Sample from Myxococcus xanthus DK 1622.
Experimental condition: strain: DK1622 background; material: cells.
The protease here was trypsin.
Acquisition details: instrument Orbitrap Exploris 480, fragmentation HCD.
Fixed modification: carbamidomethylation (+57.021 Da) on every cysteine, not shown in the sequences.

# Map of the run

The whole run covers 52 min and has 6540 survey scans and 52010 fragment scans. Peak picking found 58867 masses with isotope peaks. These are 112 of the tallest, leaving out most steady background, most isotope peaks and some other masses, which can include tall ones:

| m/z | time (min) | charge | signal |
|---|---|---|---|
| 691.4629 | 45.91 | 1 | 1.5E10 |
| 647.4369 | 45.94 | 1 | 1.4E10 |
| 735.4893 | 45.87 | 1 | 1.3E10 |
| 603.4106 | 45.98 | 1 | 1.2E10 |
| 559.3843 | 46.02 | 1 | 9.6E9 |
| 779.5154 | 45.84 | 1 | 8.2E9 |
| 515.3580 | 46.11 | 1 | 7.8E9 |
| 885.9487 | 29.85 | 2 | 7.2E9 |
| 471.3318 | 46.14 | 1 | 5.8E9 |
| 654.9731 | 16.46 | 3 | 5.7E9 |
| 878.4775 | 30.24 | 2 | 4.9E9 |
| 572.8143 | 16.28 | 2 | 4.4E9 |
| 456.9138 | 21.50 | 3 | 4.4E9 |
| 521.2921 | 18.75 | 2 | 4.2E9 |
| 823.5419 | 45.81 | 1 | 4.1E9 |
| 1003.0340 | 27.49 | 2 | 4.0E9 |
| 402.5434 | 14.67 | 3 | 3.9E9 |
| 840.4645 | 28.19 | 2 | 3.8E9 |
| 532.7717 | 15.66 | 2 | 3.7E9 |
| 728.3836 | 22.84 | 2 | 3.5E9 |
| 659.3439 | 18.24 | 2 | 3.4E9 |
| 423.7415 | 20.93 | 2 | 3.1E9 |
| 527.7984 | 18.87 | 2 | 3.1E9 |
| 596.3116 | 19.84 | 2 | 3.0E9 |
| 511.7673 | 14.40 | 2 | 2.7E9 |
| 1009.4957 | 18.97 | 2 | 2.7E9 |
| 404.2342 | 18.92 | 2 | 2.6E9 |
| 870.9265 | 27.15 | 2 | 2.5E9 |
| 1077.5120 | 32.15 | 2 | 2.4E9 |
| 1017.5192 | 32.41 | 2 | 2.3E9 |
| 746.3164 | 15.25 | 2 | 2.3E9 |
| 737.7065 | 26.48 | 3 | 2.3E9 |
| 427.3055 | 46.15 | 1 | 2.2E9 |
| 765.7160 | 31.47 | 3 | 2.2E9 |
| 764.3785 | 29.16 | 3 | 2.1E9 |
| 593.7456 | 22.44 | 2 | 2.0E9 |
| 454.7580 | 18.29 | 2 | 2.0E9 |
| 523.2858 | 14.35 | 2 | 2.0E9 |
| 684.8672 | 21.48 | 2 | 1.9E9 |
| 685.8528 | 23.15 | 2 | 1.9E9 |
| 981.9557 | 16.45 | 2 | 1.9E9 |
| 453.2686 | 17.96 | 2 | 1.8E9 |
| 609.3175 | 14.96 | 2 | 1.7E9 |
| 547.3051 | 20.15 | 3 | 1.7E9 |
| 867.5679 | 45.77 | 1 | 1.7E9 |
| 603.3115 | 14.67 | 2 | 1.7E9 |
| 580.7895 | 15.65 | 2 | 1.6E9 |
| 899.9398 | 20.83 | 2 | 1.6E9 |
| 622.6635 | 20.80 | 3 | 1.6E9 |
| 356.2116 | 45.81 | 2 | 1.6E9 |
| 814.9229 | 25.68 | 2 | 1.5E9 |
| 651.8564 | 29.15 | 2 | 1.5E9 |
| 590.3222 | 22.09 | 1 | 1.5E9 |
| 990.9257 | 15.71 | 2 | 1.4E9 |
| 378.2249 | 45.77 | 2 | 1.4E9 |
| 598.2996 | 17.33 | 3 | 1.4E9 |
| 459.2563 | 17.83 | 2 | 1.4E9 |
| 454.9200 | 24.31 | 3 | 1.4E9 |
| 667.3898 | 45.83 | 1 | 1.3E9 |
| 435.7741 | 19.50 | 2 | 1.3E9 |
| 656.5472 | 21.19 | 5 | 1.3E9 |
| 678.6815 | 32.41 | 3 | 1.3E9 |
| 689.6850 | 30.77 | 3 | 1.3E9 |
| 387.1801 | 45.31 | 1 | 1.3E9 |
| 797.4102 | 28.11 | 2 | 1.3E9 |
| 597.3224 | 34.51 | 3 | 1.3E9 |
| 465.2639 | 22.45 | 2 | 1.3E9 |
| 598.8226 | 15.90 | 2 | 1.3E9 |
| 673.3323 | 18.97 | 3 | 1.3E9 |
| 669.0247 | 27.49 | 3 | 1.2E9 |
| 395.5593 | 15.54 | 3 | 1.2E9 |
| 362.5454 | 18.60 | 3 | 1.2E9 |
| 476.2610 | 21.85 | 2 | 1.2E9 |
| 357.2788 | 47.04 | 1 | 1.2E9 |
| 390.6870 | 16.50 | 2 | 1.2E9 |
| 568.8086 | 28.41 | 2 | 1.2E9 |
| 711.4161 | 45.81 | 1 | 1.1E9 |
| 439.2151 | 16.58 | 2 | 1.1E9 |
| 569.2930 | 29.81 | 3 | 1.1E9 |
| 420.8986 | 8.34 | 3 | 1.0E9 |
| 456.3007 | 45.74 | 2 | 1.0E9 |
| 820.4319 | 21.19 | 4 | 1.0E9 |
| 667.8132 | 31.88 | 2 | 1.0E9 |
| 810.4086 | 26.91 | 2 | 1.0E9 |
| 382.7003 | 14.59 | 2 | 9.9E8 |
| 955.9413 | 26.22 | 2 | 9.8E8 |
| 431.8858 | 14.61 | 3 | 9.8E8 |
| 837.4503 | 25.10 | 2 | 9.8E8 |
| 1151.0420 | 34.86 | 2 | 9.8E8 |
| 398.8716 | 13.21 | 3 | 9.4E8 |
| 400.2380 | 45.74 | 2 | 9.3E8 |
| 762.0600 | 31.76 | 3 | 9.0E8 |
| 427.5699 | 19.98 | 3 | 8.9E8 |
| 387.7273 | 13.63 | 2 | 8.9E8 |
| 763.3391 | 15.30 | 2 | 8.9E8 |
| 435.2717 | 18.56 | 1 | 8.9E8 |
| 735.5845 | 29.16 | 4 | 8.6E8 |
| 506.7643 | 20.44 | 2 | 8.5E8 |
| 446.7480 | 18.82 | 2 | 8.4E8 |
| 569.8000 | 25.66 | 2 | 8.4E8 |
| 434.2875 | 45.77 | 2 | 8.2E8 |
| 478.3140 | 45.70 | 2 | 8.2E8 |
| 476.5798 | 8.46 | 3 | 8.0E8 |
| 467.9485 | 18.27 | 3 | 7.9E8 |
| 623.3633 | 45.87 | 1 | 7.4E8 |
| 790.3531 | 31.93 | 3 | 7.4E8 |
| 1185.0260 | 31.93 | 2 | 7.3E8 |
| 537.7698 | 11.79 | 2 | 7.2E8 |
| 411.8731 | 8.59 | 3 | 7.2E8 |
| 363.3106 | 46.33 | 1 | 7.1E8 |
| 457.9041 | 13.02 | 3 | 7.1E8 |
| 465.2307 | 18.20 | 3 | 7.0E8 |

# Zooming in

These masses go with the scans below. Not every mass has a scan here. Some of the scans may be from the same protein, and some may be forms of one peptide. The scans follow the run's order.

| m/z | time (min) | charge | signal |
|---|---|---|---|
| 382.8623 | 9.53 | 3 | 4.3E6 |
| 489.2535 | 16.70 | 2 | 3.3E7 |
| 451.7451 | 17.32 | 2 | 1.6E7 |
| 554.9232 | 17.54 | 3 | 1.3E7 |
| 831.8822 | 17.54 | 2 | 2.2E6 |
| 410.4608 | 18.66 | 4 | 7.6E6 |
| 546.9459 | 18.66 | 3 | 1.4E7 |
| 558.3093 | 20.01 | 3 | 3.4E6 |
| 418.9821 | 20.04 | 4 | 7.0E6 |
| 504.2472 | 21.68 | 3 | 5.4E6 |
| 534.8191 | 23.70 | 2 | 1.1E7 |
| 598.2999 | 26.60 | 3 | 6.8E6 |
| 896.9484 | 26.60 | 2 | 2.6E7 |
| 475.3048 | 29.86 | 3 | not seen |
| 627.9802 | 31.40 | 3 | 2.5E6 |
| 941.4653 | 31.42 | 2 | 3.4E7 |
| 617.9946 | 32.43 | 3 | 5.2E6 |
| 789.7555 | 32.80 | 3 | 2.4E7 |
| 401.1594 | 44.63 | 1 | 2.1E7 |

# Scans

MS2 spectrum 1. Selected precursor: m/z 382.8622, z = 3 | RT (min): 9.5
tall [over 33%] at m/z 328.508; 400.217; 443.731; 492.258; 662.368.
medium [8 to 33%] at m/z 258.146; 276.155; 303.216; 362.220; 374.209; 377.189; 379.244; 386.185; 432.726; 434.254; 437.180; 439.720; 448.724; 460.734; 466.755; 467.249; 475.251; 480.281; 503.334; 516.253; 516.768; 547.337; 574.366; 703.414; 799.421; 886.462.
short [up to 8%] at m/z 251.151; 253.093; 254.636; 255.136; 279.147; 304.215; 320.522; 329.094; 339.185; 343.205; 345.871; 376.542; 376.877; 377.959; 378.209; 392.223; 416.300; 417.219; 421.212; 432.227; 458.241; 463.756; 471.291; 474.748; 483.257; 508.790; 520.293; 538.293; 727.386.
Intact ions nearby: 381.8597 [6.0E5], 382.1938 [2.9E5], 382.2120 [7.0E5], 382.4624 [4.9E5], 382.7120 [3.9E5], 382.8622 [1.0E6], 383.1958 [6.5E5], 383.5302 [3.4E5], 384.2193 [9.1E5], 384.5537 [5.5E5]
Leading candidate: YPSHDIMKR - 99%
Fragment annotation:
ion	m/z
internal HD	253.093
y2	303.216
y8+++	328.508
precursor-NH3+++	377.189
y6++	400.217
y3	434.254
internal PSHD	437.180
y7++	443.731
y8-H2O++	483.257
y8++	492.258
y4	547.337
y5	662.368
y6	799.421
y7	886.462
Probably mixed in: KHIVQGCEASLKR/4 at m/z 382.21, with b3 379.244, y3 416.300, y4 503.334, y5 574.366, y6 703.414

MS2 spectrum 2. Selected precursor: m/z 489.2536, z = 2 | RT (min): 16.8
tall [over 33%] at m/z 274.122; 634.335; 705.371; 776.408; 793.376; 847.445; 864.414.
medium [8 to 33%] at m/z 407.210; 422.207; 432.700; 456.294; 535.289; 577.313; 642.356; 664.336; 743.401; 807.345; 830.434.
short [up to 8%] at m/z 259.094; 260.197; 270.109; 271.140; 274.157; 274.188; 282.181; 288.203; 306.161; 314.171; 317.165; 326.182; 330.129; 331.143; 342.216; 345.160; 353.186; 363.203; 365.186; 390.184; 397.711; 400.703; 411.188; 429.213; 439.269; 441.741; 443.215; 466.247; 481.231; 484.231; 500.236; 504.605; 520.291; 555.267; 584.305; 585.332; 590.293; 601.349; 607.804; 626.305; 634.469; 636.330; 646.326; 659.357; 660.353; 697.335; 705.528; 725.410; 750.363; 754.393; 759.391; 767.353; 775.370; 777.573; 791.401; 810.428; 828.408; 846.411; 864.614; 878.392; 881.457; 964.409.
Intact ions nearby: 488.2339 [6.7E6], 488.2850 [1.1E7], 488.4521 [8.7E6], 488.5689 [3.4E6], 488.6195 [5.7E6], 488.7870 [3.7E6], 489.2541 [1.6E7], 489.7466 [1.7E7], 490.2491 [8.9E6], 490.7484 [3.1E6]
Leading candidate: LAEELGMSK - 99%
Fragment annotation:
ion	m/z
b3	314.171
internal AEE	330.129
y3	365.186
y4	422.207
b4	443.215
y5	535.289
y6-H2O	646.326
y6	664.336
y7-H2O	775.370
y7	793.376
y8	864.414

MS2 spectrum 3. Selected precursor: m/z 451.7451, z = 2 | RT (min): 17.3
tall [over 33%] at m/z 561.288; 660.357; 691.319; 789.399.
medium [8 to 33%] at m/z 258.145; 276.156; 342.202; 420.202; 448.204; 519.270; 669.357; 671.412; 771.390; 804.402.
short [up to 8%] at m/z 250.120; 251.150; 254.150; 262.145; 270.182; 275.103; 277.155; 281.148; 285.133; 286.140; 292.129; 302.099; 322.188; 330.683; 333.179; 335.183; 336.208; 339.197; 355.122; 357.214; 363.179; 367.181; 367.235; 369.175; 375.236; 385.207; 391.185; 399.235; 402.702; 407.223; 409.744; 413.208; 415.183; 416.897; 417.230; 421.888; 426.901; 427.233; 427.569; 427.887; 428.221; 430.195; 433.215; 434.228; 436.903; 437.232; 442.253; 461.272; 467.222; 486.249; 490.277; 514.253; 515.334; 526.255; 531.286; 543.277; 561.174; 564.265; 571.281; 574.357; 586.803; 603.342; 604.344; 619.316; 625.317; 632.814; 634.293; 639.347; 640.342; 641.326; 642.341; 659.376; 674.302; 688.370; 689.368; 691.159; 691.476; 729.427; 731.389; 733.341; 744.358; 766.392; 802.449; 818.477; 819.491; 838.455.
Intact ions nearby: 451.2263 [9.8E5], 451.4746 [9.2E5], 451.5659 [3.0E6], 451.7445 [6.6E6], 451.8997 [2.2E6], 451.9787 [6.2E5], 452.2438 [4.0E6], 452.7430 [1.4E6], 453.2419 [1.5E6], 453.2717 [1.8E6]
Leading candidate: LEVLGDEK - 99%
Fragment annotation:
ion	m/z
y2-H2O	258.145
internal VLG	270.182
y2	276.156
y5++	281.148
internal LGD	286.140
internal GDE	302.099
y6++	330.683
b3	342.202
internal VLGD	385.207
y3	391.185
internal LGDE	415.183
y4-H2O	430.195
y4	448.204
y5-H2O	543.277
y5	561.288
y6-H2O	642.341
y6	660.357
y7-H2O	771.390
y7	789.399

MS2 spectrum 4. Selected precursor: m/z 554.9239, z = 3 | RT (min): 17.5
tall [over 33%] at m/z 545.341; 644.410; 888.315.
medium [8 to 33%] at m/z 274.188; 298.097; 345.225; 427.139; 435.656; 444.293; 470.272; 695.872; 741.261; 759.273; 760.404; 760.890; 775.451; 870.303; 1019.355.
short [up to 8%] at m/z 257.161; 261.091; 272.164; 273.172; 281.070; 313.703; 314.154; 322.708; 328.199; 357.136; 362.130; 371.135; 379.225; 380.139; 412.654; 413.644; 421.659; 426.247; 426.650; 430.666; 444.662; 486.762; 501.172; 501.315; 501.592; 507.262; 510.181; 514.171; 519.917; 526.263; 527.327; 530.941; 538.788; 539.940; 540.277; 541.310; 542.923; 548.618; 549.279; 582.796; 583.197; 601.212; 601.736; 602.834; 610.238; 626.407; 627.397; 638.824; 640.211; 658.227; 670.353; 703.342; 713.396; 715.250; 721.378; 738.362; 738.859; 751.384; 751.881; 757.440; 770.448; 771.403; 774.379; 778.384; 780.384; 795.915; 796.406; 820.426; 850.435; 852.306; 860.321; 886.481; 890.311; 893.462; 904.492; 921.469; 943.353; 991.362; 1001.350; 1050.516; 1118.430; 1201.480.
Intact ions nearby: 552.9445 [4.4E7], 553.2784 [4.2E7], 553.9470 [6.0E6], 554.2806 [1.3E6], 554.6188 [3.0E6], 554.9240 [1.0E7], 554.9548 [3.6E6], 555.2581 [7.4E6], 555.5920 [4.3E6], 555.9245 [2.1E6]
Leading candidate: CHESSGTEMVTVAVR - 99%
Fragment annotation:
ion	m/z
y2-NH3	257.161
internal EM	261.091
y5++	273.172
y2	274.188
b2	298.097
y6-H2O++	313.703
y6++	322.708
y3-NH3	328.199
y3	345.225
b7-H2O++	371.135
y7-H2O++	379.225
b7++	380.139
b3	427.139
b8-H2O++	435.656
y4	444.293
b8++	444.662
b9-H2O++	501.172
b9++	510.181
b4	514.171
y5-H2O	527.327
y5	545.341
b5-H2O	583.197
b11++	610.238
b6-H2O	640.211
y6	644.410
b6	658.227
b7-H2O	741.261
y7-H2O	757.440
b7	759.273
y7	775.451
a8	860.321
b8-H2O	870.303
y8-H2O	886.481
b8	888.315
y8	904.492
a9	991.362
b9-H2O	1001.350
b9	1019.355
b10	1118.430

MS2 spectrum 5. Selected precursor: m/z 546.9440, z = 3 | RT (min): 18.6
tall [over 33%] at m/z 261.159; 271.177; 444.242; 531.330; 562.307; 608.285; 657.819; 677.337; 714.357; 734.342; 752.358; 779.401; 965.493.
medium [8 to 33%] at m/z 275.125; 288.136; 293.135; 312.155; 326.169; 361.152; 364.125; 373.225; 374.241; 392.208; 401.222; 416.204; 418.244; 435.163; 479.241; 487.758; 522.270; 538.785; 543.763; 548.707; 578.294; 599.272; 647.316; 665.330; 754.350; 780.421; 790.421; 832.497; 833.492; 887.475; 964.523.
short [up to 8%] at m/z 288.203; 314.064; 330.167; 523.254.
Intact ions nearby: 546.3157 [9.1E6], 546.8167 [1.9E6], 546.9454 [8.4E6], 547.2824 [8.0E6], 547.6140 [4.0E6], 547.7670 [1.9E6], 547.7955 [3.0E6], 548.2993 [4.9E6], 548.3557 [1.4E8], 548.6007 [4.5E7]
Leading candidate: KAYGSASSPIDGLVHH - 99%
Fragment annotation:
ion	m/z
y2-H2O	275.125
y2	293.135
internal PID	326.169
y6-H2O++	330.167
y3	392.208
b9-H2O++	416.204
y8++	444.242
y9++	487.758
y10-H2O++	522.270
y5	562.307
b6	578.294
b7-H2O	647.316
b7	665.330
y6	677.337
b8-H2O	734.342
b8	752.358
y7	790.421
y8	887.475

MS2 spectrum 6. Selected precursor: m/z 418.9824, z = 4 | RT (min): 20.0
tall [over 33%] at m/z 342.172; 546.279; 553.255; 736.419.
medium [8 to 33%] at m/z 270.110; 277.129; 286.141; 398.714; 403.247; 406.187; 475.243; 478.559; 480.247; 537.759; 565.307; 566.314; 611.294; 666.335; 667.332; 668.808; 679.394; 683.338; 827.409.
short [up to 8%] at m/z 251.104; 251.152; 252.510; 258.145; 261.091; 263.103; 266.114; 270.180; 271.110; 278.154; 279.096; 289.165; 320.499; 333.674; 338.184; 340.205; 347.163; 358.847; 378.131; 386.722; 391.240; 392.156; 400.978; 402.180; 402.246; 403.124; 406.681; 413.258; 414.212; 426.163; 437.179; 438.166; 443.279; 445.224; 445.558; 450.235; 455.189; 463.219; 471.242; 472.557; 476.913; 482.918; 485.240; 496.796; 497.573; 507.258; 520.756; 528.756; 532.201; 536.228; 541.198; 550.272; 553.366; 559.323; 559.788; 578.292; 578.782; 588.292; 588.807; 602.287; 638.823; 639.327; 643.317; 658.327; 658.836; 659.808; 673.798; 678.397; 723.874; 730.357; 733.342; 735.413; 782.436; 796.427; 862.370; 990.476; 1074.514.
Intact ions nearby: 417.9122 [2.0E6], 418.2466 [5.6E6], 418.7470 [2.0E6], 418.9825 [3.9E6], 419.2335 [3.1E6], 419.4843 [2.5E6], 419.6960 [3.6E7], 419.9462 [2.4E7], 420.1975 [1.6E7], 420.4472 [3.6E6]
Leading candidate: LILGTGKYPSHDIMK - 90%
Fragment annotation:
ion	m/z
y2	278.154
y3	391.240
y7++	414.212
y12+++	445.224
y12+++ iso1	445.558
y13+++	482.918
y9++	559.788
y10++	588.292
y11++	638.823
y11++ iso1	639.327
y12-H2O++	658.327
y12++	667.332
y13++	723.874
y6	730.357
y7	827.409
y8	990.476
Probably mixed in: GQGPDFDYLHAHYR/4 at m/z 419.70, with y2 338.184, b5 455.189, y3 475.243, y4 546.279, y5 683.338, y6 796.427, y8 1074.514

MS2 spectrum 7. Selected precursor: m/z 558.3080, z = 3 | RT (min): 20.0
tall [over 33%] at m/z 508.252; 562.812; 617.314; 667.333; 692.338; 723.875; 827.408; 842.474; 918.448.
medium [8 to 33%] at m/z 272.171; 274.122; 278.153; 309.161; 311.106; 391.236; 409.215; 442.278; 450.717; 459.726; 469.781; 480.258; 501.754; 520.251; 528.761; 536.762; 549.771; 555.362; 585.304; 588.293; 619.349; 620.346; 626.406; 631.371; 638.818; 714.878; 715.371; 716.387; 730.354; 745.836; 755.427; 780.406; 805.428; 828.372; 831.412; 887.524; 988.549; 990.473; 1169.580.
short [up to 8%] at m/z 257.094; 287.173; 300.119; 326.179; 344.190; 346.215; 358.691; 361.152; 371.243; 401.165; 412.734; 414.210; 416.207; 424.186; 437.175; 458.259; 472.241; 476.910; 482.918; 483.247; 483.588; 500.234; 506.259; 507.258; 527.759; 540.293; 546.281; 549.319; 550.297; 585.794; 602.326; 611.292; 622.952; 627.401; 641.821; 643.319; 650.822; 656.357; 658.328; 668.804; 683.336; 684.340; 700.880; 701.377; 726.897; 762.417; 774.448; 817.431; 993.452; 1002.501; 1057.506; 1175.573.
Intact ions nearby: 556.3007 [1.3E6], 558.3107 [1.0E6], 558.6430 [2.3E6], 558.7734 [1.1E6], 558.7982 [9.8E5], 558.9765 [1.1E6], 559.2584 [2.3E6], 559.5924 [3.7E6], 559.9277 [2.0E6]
Same neutral mass as scan 6, at another charge and at about the same time. Shared peaks include scan 6's y7, y7++, y8, y10++, y11++, y12++, y13++ and y13+++.
Leading candidate: LILGTGKYPSHDIMK - 99%
Fragment annotation:
ion	m/z
y2	278.153
internal TGK	287.173
internal GTGK	344.190
y3	391.236
y7++	414.210
internal PSHD	437.175
y13+++	482.918
y4	506.259
y10++	588.293
y11++	638.818
y5	643.319
y12-H2O++	658.328
y12++	667.333
y13-H2O++	714.878
y13-NH3++	715.371
y13++	723.875
y6	730.354
y14++	780.406
y7	827.408
y8	990.473
y10	1175.573

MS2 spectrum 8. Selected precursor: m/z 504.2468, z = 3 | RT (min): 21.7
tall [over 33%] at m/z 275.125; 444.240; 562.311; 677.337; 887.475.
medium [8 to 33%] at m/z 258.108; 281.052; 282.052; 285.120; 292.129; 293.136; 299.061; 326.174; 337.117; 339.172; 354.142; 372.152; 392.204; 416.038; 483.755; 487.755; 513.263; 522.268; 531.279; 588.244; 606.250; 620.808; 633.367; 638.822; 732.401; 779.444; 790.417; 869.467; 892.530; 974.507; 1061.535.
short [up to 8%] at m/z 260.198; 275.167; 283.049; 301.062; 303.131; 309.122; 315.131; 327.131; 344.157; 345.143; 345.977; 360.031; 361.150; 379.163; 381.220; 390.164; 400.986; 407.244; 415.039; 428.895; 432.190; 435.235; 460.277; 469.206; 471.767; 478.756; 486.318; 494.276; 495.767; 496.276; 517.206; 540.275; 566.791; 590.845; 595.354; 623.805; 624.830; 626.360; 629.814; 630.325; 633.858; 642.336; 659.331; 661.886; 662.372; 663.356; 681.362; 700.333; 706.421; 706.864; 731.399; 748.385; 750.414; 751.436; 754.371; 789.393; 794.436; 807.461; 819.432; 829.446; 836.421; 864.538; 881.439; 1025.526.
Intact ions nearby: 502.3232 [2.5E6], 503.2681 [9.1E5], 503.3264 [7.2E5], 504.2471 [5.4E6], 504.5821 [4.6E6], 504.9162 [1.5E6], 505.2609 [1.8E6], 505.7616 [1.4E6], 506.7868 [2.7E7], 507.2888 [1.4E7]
Relative to scan 5, the neutral mass is about 128.09 Da lighter. Recurring here: scan 5's y2, y3, y5, y6, y7, y8, y8++ and y9++.
Leading candidate: AYGSASSPIDGLVHH - 99%
Fragment annotation:
ion	m/z
y2-H2O	275.125
b3	292.129
y2	293.136
internal GSAS	303.131
internal PID	326.174
y6++	339.172
b4-H2O	361.150
b4	379.163
y3	392.204
internal GLVH	407.244
b5-H2O	432.190
y8-H2O++	435.235
y8++	444.240
y9-H2O++	478.756
y9++	487.755
internal PIDGL	496.276
y10-H2O++	522.268
y10++	531.279
y5	562.311
y11++	566.791
b7-H2O	606.250
y13-H2O++	629.814
y13++	638.822
y6-H2O	659.331
y6	677.337
y7	790.417
y8-H2O	869.467
y8	887.475
y9	974.507
y10	1061.535

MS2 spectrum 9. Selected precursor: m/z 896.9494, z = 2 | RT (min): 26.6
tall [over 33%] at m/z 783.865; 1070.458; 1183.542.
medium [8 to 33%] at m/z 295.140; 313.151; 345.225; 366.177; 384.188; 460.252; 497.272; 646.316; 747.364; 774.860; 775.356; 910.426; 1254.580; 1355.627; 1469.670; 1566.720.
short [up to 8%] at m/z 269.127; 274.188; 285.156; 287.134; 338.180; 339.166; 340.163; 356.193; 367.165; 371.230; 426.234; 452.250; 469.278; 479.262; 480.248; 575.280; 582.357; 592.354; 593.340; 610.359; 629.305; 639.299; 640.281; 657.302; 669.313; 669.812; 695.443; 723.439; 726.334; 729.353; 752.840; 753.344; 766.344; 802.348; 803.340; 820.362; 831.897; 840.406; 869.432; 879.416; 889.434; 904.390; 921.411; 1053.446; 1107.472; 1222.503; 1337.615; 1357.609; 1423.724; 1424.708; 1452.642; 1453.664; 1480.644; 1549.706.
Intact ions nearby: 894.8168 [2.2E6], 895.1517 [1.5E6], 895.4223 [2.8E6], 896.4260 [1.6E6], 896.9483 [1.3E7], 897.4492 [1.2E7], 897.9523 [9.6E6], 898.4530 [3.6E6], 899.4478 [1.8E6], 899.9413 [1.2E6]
Leading candidate: LLPNTALCYTADDAVR - 99%
Fragment annotation:
ion	m/z
internal NTA-H2O	269.127
y2	274.188
internal NTA	287.134
internal PNT-H2O	295.140
internal PNT	313.151
y3	345.225
internal PNTA	384.188
internal LPNT	426.234
y4	460.252
internal PNTAL	497.272
y5	575.280
a6	582.357
b6	610.359
y6	646.316
internal PNTALC	657.302
y12-H2O++	669.313
y12-H2O++ iso1	669.812
a7	695.443
b7	723.439
y13-H2O++	726.334
y7-H2O	729.353
y7	747.364
y14-H2O++	774.860
y14-NH3++	775.356
y14++	783.865
y15-NH3++	831.897
y15++	840.406
y8	910.426
y9	1070.458
y10	1183.542
y11	1254.580
y12-H2O	1337.615
y12	1355.627
y13-NH3	1452.642
y13	1469.670
y14-NH3	1549.706
y14	1566.720

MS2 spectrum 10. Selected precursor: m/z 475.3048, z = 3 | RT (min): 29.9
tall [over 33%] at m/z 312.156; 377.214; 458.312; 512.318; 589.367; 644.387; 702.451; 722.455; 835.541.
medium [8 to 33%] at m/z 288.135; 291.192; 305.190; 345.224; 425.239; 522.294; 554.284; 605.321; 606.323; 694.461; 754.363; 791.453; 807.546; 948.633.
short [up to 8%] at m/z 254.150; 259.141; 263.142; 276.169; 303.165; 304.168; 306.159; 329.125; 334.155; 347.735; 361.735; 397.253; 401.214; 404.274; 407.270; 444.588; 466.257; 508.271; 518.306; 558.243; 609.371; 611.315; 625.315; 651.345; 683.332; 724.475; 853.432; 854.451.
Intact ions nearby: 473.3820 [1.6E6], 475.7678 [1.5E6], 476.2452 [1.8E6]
Leading candidate: LRELPIIIVTTR - 99%
Fragment annotation:
ion	m/z
y2-NH3	259.141
y2	276.169
b5++	305.190
b6++	361.735
y3	377.214
b4	512.318
y5	589.367
b5	609.371
a6	694.461
y6	702.451
b6	722.455
a7	807.546
b7	835.541
b8	948.633

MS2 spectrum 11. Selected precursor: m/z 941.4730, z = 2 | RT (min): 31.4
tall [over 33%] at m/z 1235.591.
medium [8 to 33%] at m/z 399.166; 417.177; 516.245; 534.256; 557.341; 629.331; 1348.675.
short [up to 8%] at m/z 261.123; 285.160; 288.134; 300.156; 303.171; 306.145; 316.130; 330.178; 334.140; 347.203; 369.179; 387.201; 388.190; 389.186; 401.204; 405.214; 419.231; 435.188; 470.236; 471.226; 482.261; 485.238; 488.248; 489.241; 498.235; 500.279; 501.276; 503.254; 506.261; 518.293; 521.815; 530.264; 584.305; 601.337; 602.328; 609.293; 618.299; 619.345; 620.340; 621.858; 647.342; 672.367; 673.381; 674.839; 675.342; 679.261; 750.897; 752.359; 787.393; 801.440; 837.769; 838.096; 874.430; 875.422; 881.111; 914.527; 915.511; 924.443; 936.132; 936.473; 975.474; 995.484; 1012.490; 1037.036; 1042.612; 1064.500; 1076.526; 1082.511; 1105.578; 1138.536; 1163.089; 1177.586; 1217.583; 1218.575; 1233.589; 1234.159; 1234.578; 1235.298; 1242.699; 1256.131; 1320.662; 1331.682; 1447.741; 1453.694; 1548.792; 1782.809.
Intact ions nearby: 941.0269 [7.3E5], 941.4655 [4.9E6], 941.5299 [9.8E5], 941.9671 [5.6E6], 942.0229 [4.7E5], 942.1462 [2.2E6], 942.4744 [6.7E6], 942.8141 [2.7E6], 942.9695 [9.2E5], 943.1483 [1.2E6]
Leading candidate: EGFTVLPYTSDDPITAR - 90%
Fragment annotation:
ion	m/z
internal PY	261.123
a3	306.145
b3-H2O	316.130
y3-NH3	330.178
b3	334.140
y3	347.203
internal GFTV	405.214
b4-H2O	417.177
b4	435.188
a5	506.261
b5-H2O	516.245
b5	534.256
y5	557.341
y11-H2O++	609.293
y11++	618.299
a6	619.345
b6-H2O	629.331
b6	647.342
y6	672.367
y12++	674.839
y12++ iso1	675.342
internal PYTSDD	679.261
y7	787.393
y8	874.430
y9	975.474
y10	1138.536
y11-H2O	1217.583
y11-NH3	1218.575
y11	1235.591
y12	1348.675
y13	1447.741
y14	1548.792

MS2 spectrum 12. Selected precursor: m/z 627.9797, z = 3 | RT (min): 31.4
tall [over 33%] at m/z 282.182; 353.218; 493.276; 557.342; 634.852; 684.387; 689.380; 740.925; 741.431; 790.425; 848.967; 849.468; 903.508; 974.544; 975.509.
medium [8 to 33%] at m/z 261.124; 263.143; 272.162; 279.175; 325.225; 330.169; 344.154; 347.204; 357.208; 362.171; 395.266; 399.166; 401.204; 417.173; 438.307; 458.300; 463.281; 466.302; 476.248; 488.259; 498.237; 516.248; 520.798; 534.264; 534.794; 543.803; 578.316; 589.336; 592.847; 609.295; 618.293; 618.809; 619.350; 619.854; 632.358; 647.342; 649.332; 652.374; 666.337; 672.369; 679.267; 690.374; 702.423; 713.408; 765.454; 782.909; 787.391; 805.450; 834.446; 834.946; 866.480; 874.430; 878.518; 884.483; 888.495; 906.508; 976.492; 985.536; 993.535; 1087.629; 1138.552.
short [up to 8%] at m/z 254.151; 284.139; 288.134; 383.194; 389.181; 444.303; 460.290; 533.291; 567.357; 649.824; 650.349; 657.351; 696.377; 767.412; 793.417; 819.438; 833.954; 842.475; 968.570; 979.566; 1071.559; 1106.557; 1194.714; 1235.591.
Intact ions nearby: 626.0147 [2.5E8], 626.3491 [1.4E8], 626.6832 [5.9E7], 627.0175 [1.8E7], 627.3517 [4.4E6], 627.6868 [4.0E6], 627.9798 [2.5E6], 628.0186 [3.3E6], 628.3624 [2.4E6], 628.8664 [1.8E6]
Same neutral mass as scan 11, in a different charge state and at about the same time. Recurring here: that scan's b6, y3, y5, y6, y7, y8, y10 and y11.
Leading candidate: EGFTVLPYTSDDPITAR - 99%
Fragment annotation:
ion	m/z
y5++	279.175
y3	347.204
b4-H2O	417.173
y4	460.290
b5-H2O	516.248
y5	557.342
y11-H2O++	609.295
a6	619.350
b6	647.342
y6	672.369
y7	787.391
y8	874.430
y10	1138.552
y11	1235.591
Probably mixed in: APLAITGVMNLR/2 at m/z 628.36, with b3 282.182, b4 353.218, b5 466.302, y4 533.291, y5 632.358, y6 689.380, y7 790.425, y8 903.508, y9 974.544, y10 1087.629

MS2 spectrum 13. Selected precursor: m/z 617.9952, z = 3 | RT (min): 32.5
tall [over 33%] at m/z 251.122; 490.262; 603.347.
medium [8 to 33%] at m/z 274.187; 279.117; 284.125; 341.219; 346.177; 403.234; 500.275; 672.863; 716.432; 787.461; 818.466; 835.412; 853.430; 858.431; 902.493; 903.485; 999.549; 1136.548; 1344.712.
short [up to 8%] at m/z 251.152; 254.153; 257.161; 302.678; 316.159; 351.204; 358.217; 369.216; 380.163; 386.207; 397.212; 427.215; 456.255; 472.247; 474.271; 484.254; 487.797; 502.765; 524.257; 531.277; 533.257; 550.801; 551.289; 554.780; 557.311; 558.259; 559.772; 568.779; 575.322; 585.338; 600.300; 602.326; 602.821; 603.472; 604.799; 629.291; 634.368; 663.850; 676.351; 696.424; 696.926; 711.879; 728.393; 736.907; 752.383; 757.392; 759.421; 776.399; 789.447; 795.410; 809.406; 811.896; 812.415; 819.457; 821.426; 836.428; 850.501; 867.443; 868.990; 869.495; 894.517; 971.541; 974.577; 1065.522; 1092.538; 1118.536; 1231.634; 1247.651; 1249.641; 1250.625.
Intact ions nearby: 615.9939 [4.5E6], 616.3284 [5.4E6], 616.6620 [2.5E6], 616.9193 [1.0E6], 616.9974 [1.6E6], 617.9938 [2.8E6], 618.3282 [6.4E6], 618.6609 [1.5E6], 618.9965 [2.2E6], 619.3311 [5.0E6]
Leading candidate: FMTKPFTPDAILSEVR - 99%
Fragment annotation:
ion	m/z
a2	251.122
y2-NH3	257.161
y2	274.187
b2	279.117
internal PDA	284.125
internal PFT	346.177
b3	380.163
y3-NH3	386.207
internal PDAI	397.212
y3	403.234
b7++	427.215
y4-H2O	472.247
internal TKPF	474.271
y4	490.262
y9++	500.275
b9-H2O++	524.257
b9++	533.257
y10++	550.801
internal PFTPD	558.259
b10-H2O++	559.772
b10++	568.779
y5-H2O	585.338
y5	603.347
internal PFTPDA	629.291
y12-H2O++	663.850
y12++	672.863
y6	716.432
y13-NH3++	728.393
y13++	736.907
b6	752.383
y7	787.461
b7-H2O	835.412
b7	853.430
y8	902.493
y9	999.549
b9	1065.522
b10-H2O	1118.536
b10	1136.548
b11-H2O	1231.634
y11	1247.651
b11	1249.641
y12	1344.712

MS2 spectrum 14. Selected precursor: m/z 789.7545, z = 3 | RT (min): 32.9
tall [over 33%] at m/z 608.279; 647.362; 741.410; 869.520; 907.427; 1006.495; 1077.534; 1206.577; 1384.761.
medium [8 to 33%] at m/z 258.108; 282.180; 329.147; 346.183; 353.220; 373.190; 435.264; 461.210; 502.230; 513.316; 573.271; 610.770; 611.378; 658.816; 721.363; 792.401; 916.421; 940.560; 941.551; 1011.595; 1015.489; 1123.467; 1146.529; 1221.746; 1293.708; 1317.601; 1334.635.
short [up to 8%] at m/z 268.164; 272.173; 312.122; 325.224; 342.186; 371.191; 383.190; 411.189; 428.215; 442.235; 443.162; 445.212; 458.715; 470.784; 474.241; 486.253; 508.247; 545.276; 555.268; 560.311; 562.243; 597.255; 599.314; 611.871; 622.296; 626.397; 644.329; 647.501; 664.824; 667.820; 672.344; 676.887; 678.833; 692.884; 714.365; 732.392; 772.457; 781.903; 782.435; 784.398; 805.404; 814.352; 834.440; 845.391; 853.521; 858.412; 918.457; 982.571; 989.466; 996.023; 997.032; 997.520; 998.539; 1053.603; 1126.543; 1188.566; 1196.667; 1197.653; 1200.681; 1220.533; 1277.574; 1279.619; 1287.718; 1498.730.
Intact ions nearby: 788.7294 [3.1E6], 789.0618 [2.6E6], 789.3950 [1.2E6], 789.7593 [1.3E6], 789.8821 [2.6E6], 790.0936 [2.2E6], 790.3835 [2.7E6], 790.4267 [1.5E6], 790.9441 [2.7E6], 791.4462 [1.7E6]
Leading candidate: KLEDAGCAAVMPLAAPIGSGLGIR - 90%
Fragment annotation:
ion	m/z
internal PIG	268.164
internal PLA	282.180
internal MPL	342.186
b3-H2O	353.220
y9++	435.264
b9++	458.715
y10++	470.784
b4	486.253
b10++	508.247
y13++	611.378
b12++	622.296
y14++	676.887
b13++	678.833
b14++	714.365
y8	772.457
b8	845.391
y9	869.520
b9	916.421
b19-NH3++	918.457
y10	940.560
y11	1011.595
b10	1015.489
b11	1146.529
y13	1221.746
b15	1498.730
Probably mixed in: MLQEAVDALFDNGR/2 at m/z 789.88, with y3 346.183, b3 373.190, y4 461.210, b4 502.230, b5 573.271, y5 608.279, b6 672.344, y6 721.363, y7 792.401, y8 907.427, y9 1006.495, y10 1077.534, y11 1206.577, y12 1334.635

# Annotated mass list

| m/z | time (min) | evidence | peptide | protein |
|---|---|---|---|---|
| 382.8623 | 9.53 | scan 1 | YPSHDIMKR | thiG |
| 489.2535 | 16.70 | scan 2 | LAEELGMSK | thiG |
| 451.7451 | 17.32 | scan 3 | LEVLGDEK | thiG |
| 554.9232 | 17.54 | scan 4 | CHESSGTEMVTVAVR | thiG |
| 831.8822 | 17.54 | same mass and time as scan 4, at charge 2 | CHESSGTEMVTVAVR | thiG |
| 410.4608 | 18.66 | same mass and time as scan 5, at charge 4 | KAYGSASSPIDGLVHH | thiG |
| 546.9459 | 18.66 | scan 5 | KAYGSASSPIDGLVHH | thiG |
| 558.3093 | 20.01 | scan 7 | LILGTGKYPSHDIMK | thiG |
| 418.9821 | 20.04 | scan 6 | LILGTGKYPSHDIMK | thiG |
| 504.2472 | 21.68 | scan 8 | AYGSASSPIDGLVHH | thiG |
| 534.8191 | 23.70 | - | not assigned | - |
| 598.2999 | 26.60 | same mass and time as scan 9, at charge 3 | LLPNTALCYTADDAVR | thiG |
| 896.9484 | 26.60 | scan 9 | LLPNTALCYTADDAVR | thiG |
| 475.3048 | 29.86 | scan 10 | LRELPIIIVTTR | Chemotaxis protein CheY (Q1CWZ3) |
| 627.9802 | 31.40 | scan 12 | EGFTVLPYTSDDPITAR | thiG |
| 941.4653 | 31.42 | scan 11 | EGFTVLPYTSDDPITAR | thiG |
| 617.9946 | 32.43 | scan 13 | FMTKPFTPDAILSEVR | Chemotaxis protein CheY (Q1CWZ3) |
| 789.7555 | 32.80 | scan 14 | KLEDAGCAAVMPLAAPIGSGLGIR | thiG |
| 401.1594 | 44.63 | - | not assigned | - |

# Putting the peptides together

- Scans 1, 2, 3, 4, 5, 6, 7, 8, 9, 11, 12 and 14: 10 peptides of Thiazole synthase (thiG, Q1D7A6). These scans cover residues 19-49, 72-87, 91-99, 103-110, 129-169 and 246-261 of its 261 residues.
- Scans 10 and 13: 2 peptides of Chemotaxis protein CheY (MXAN_6965, Q1CWZ3). These scans cover residues 74-85 and 102-117 of its 125 residues.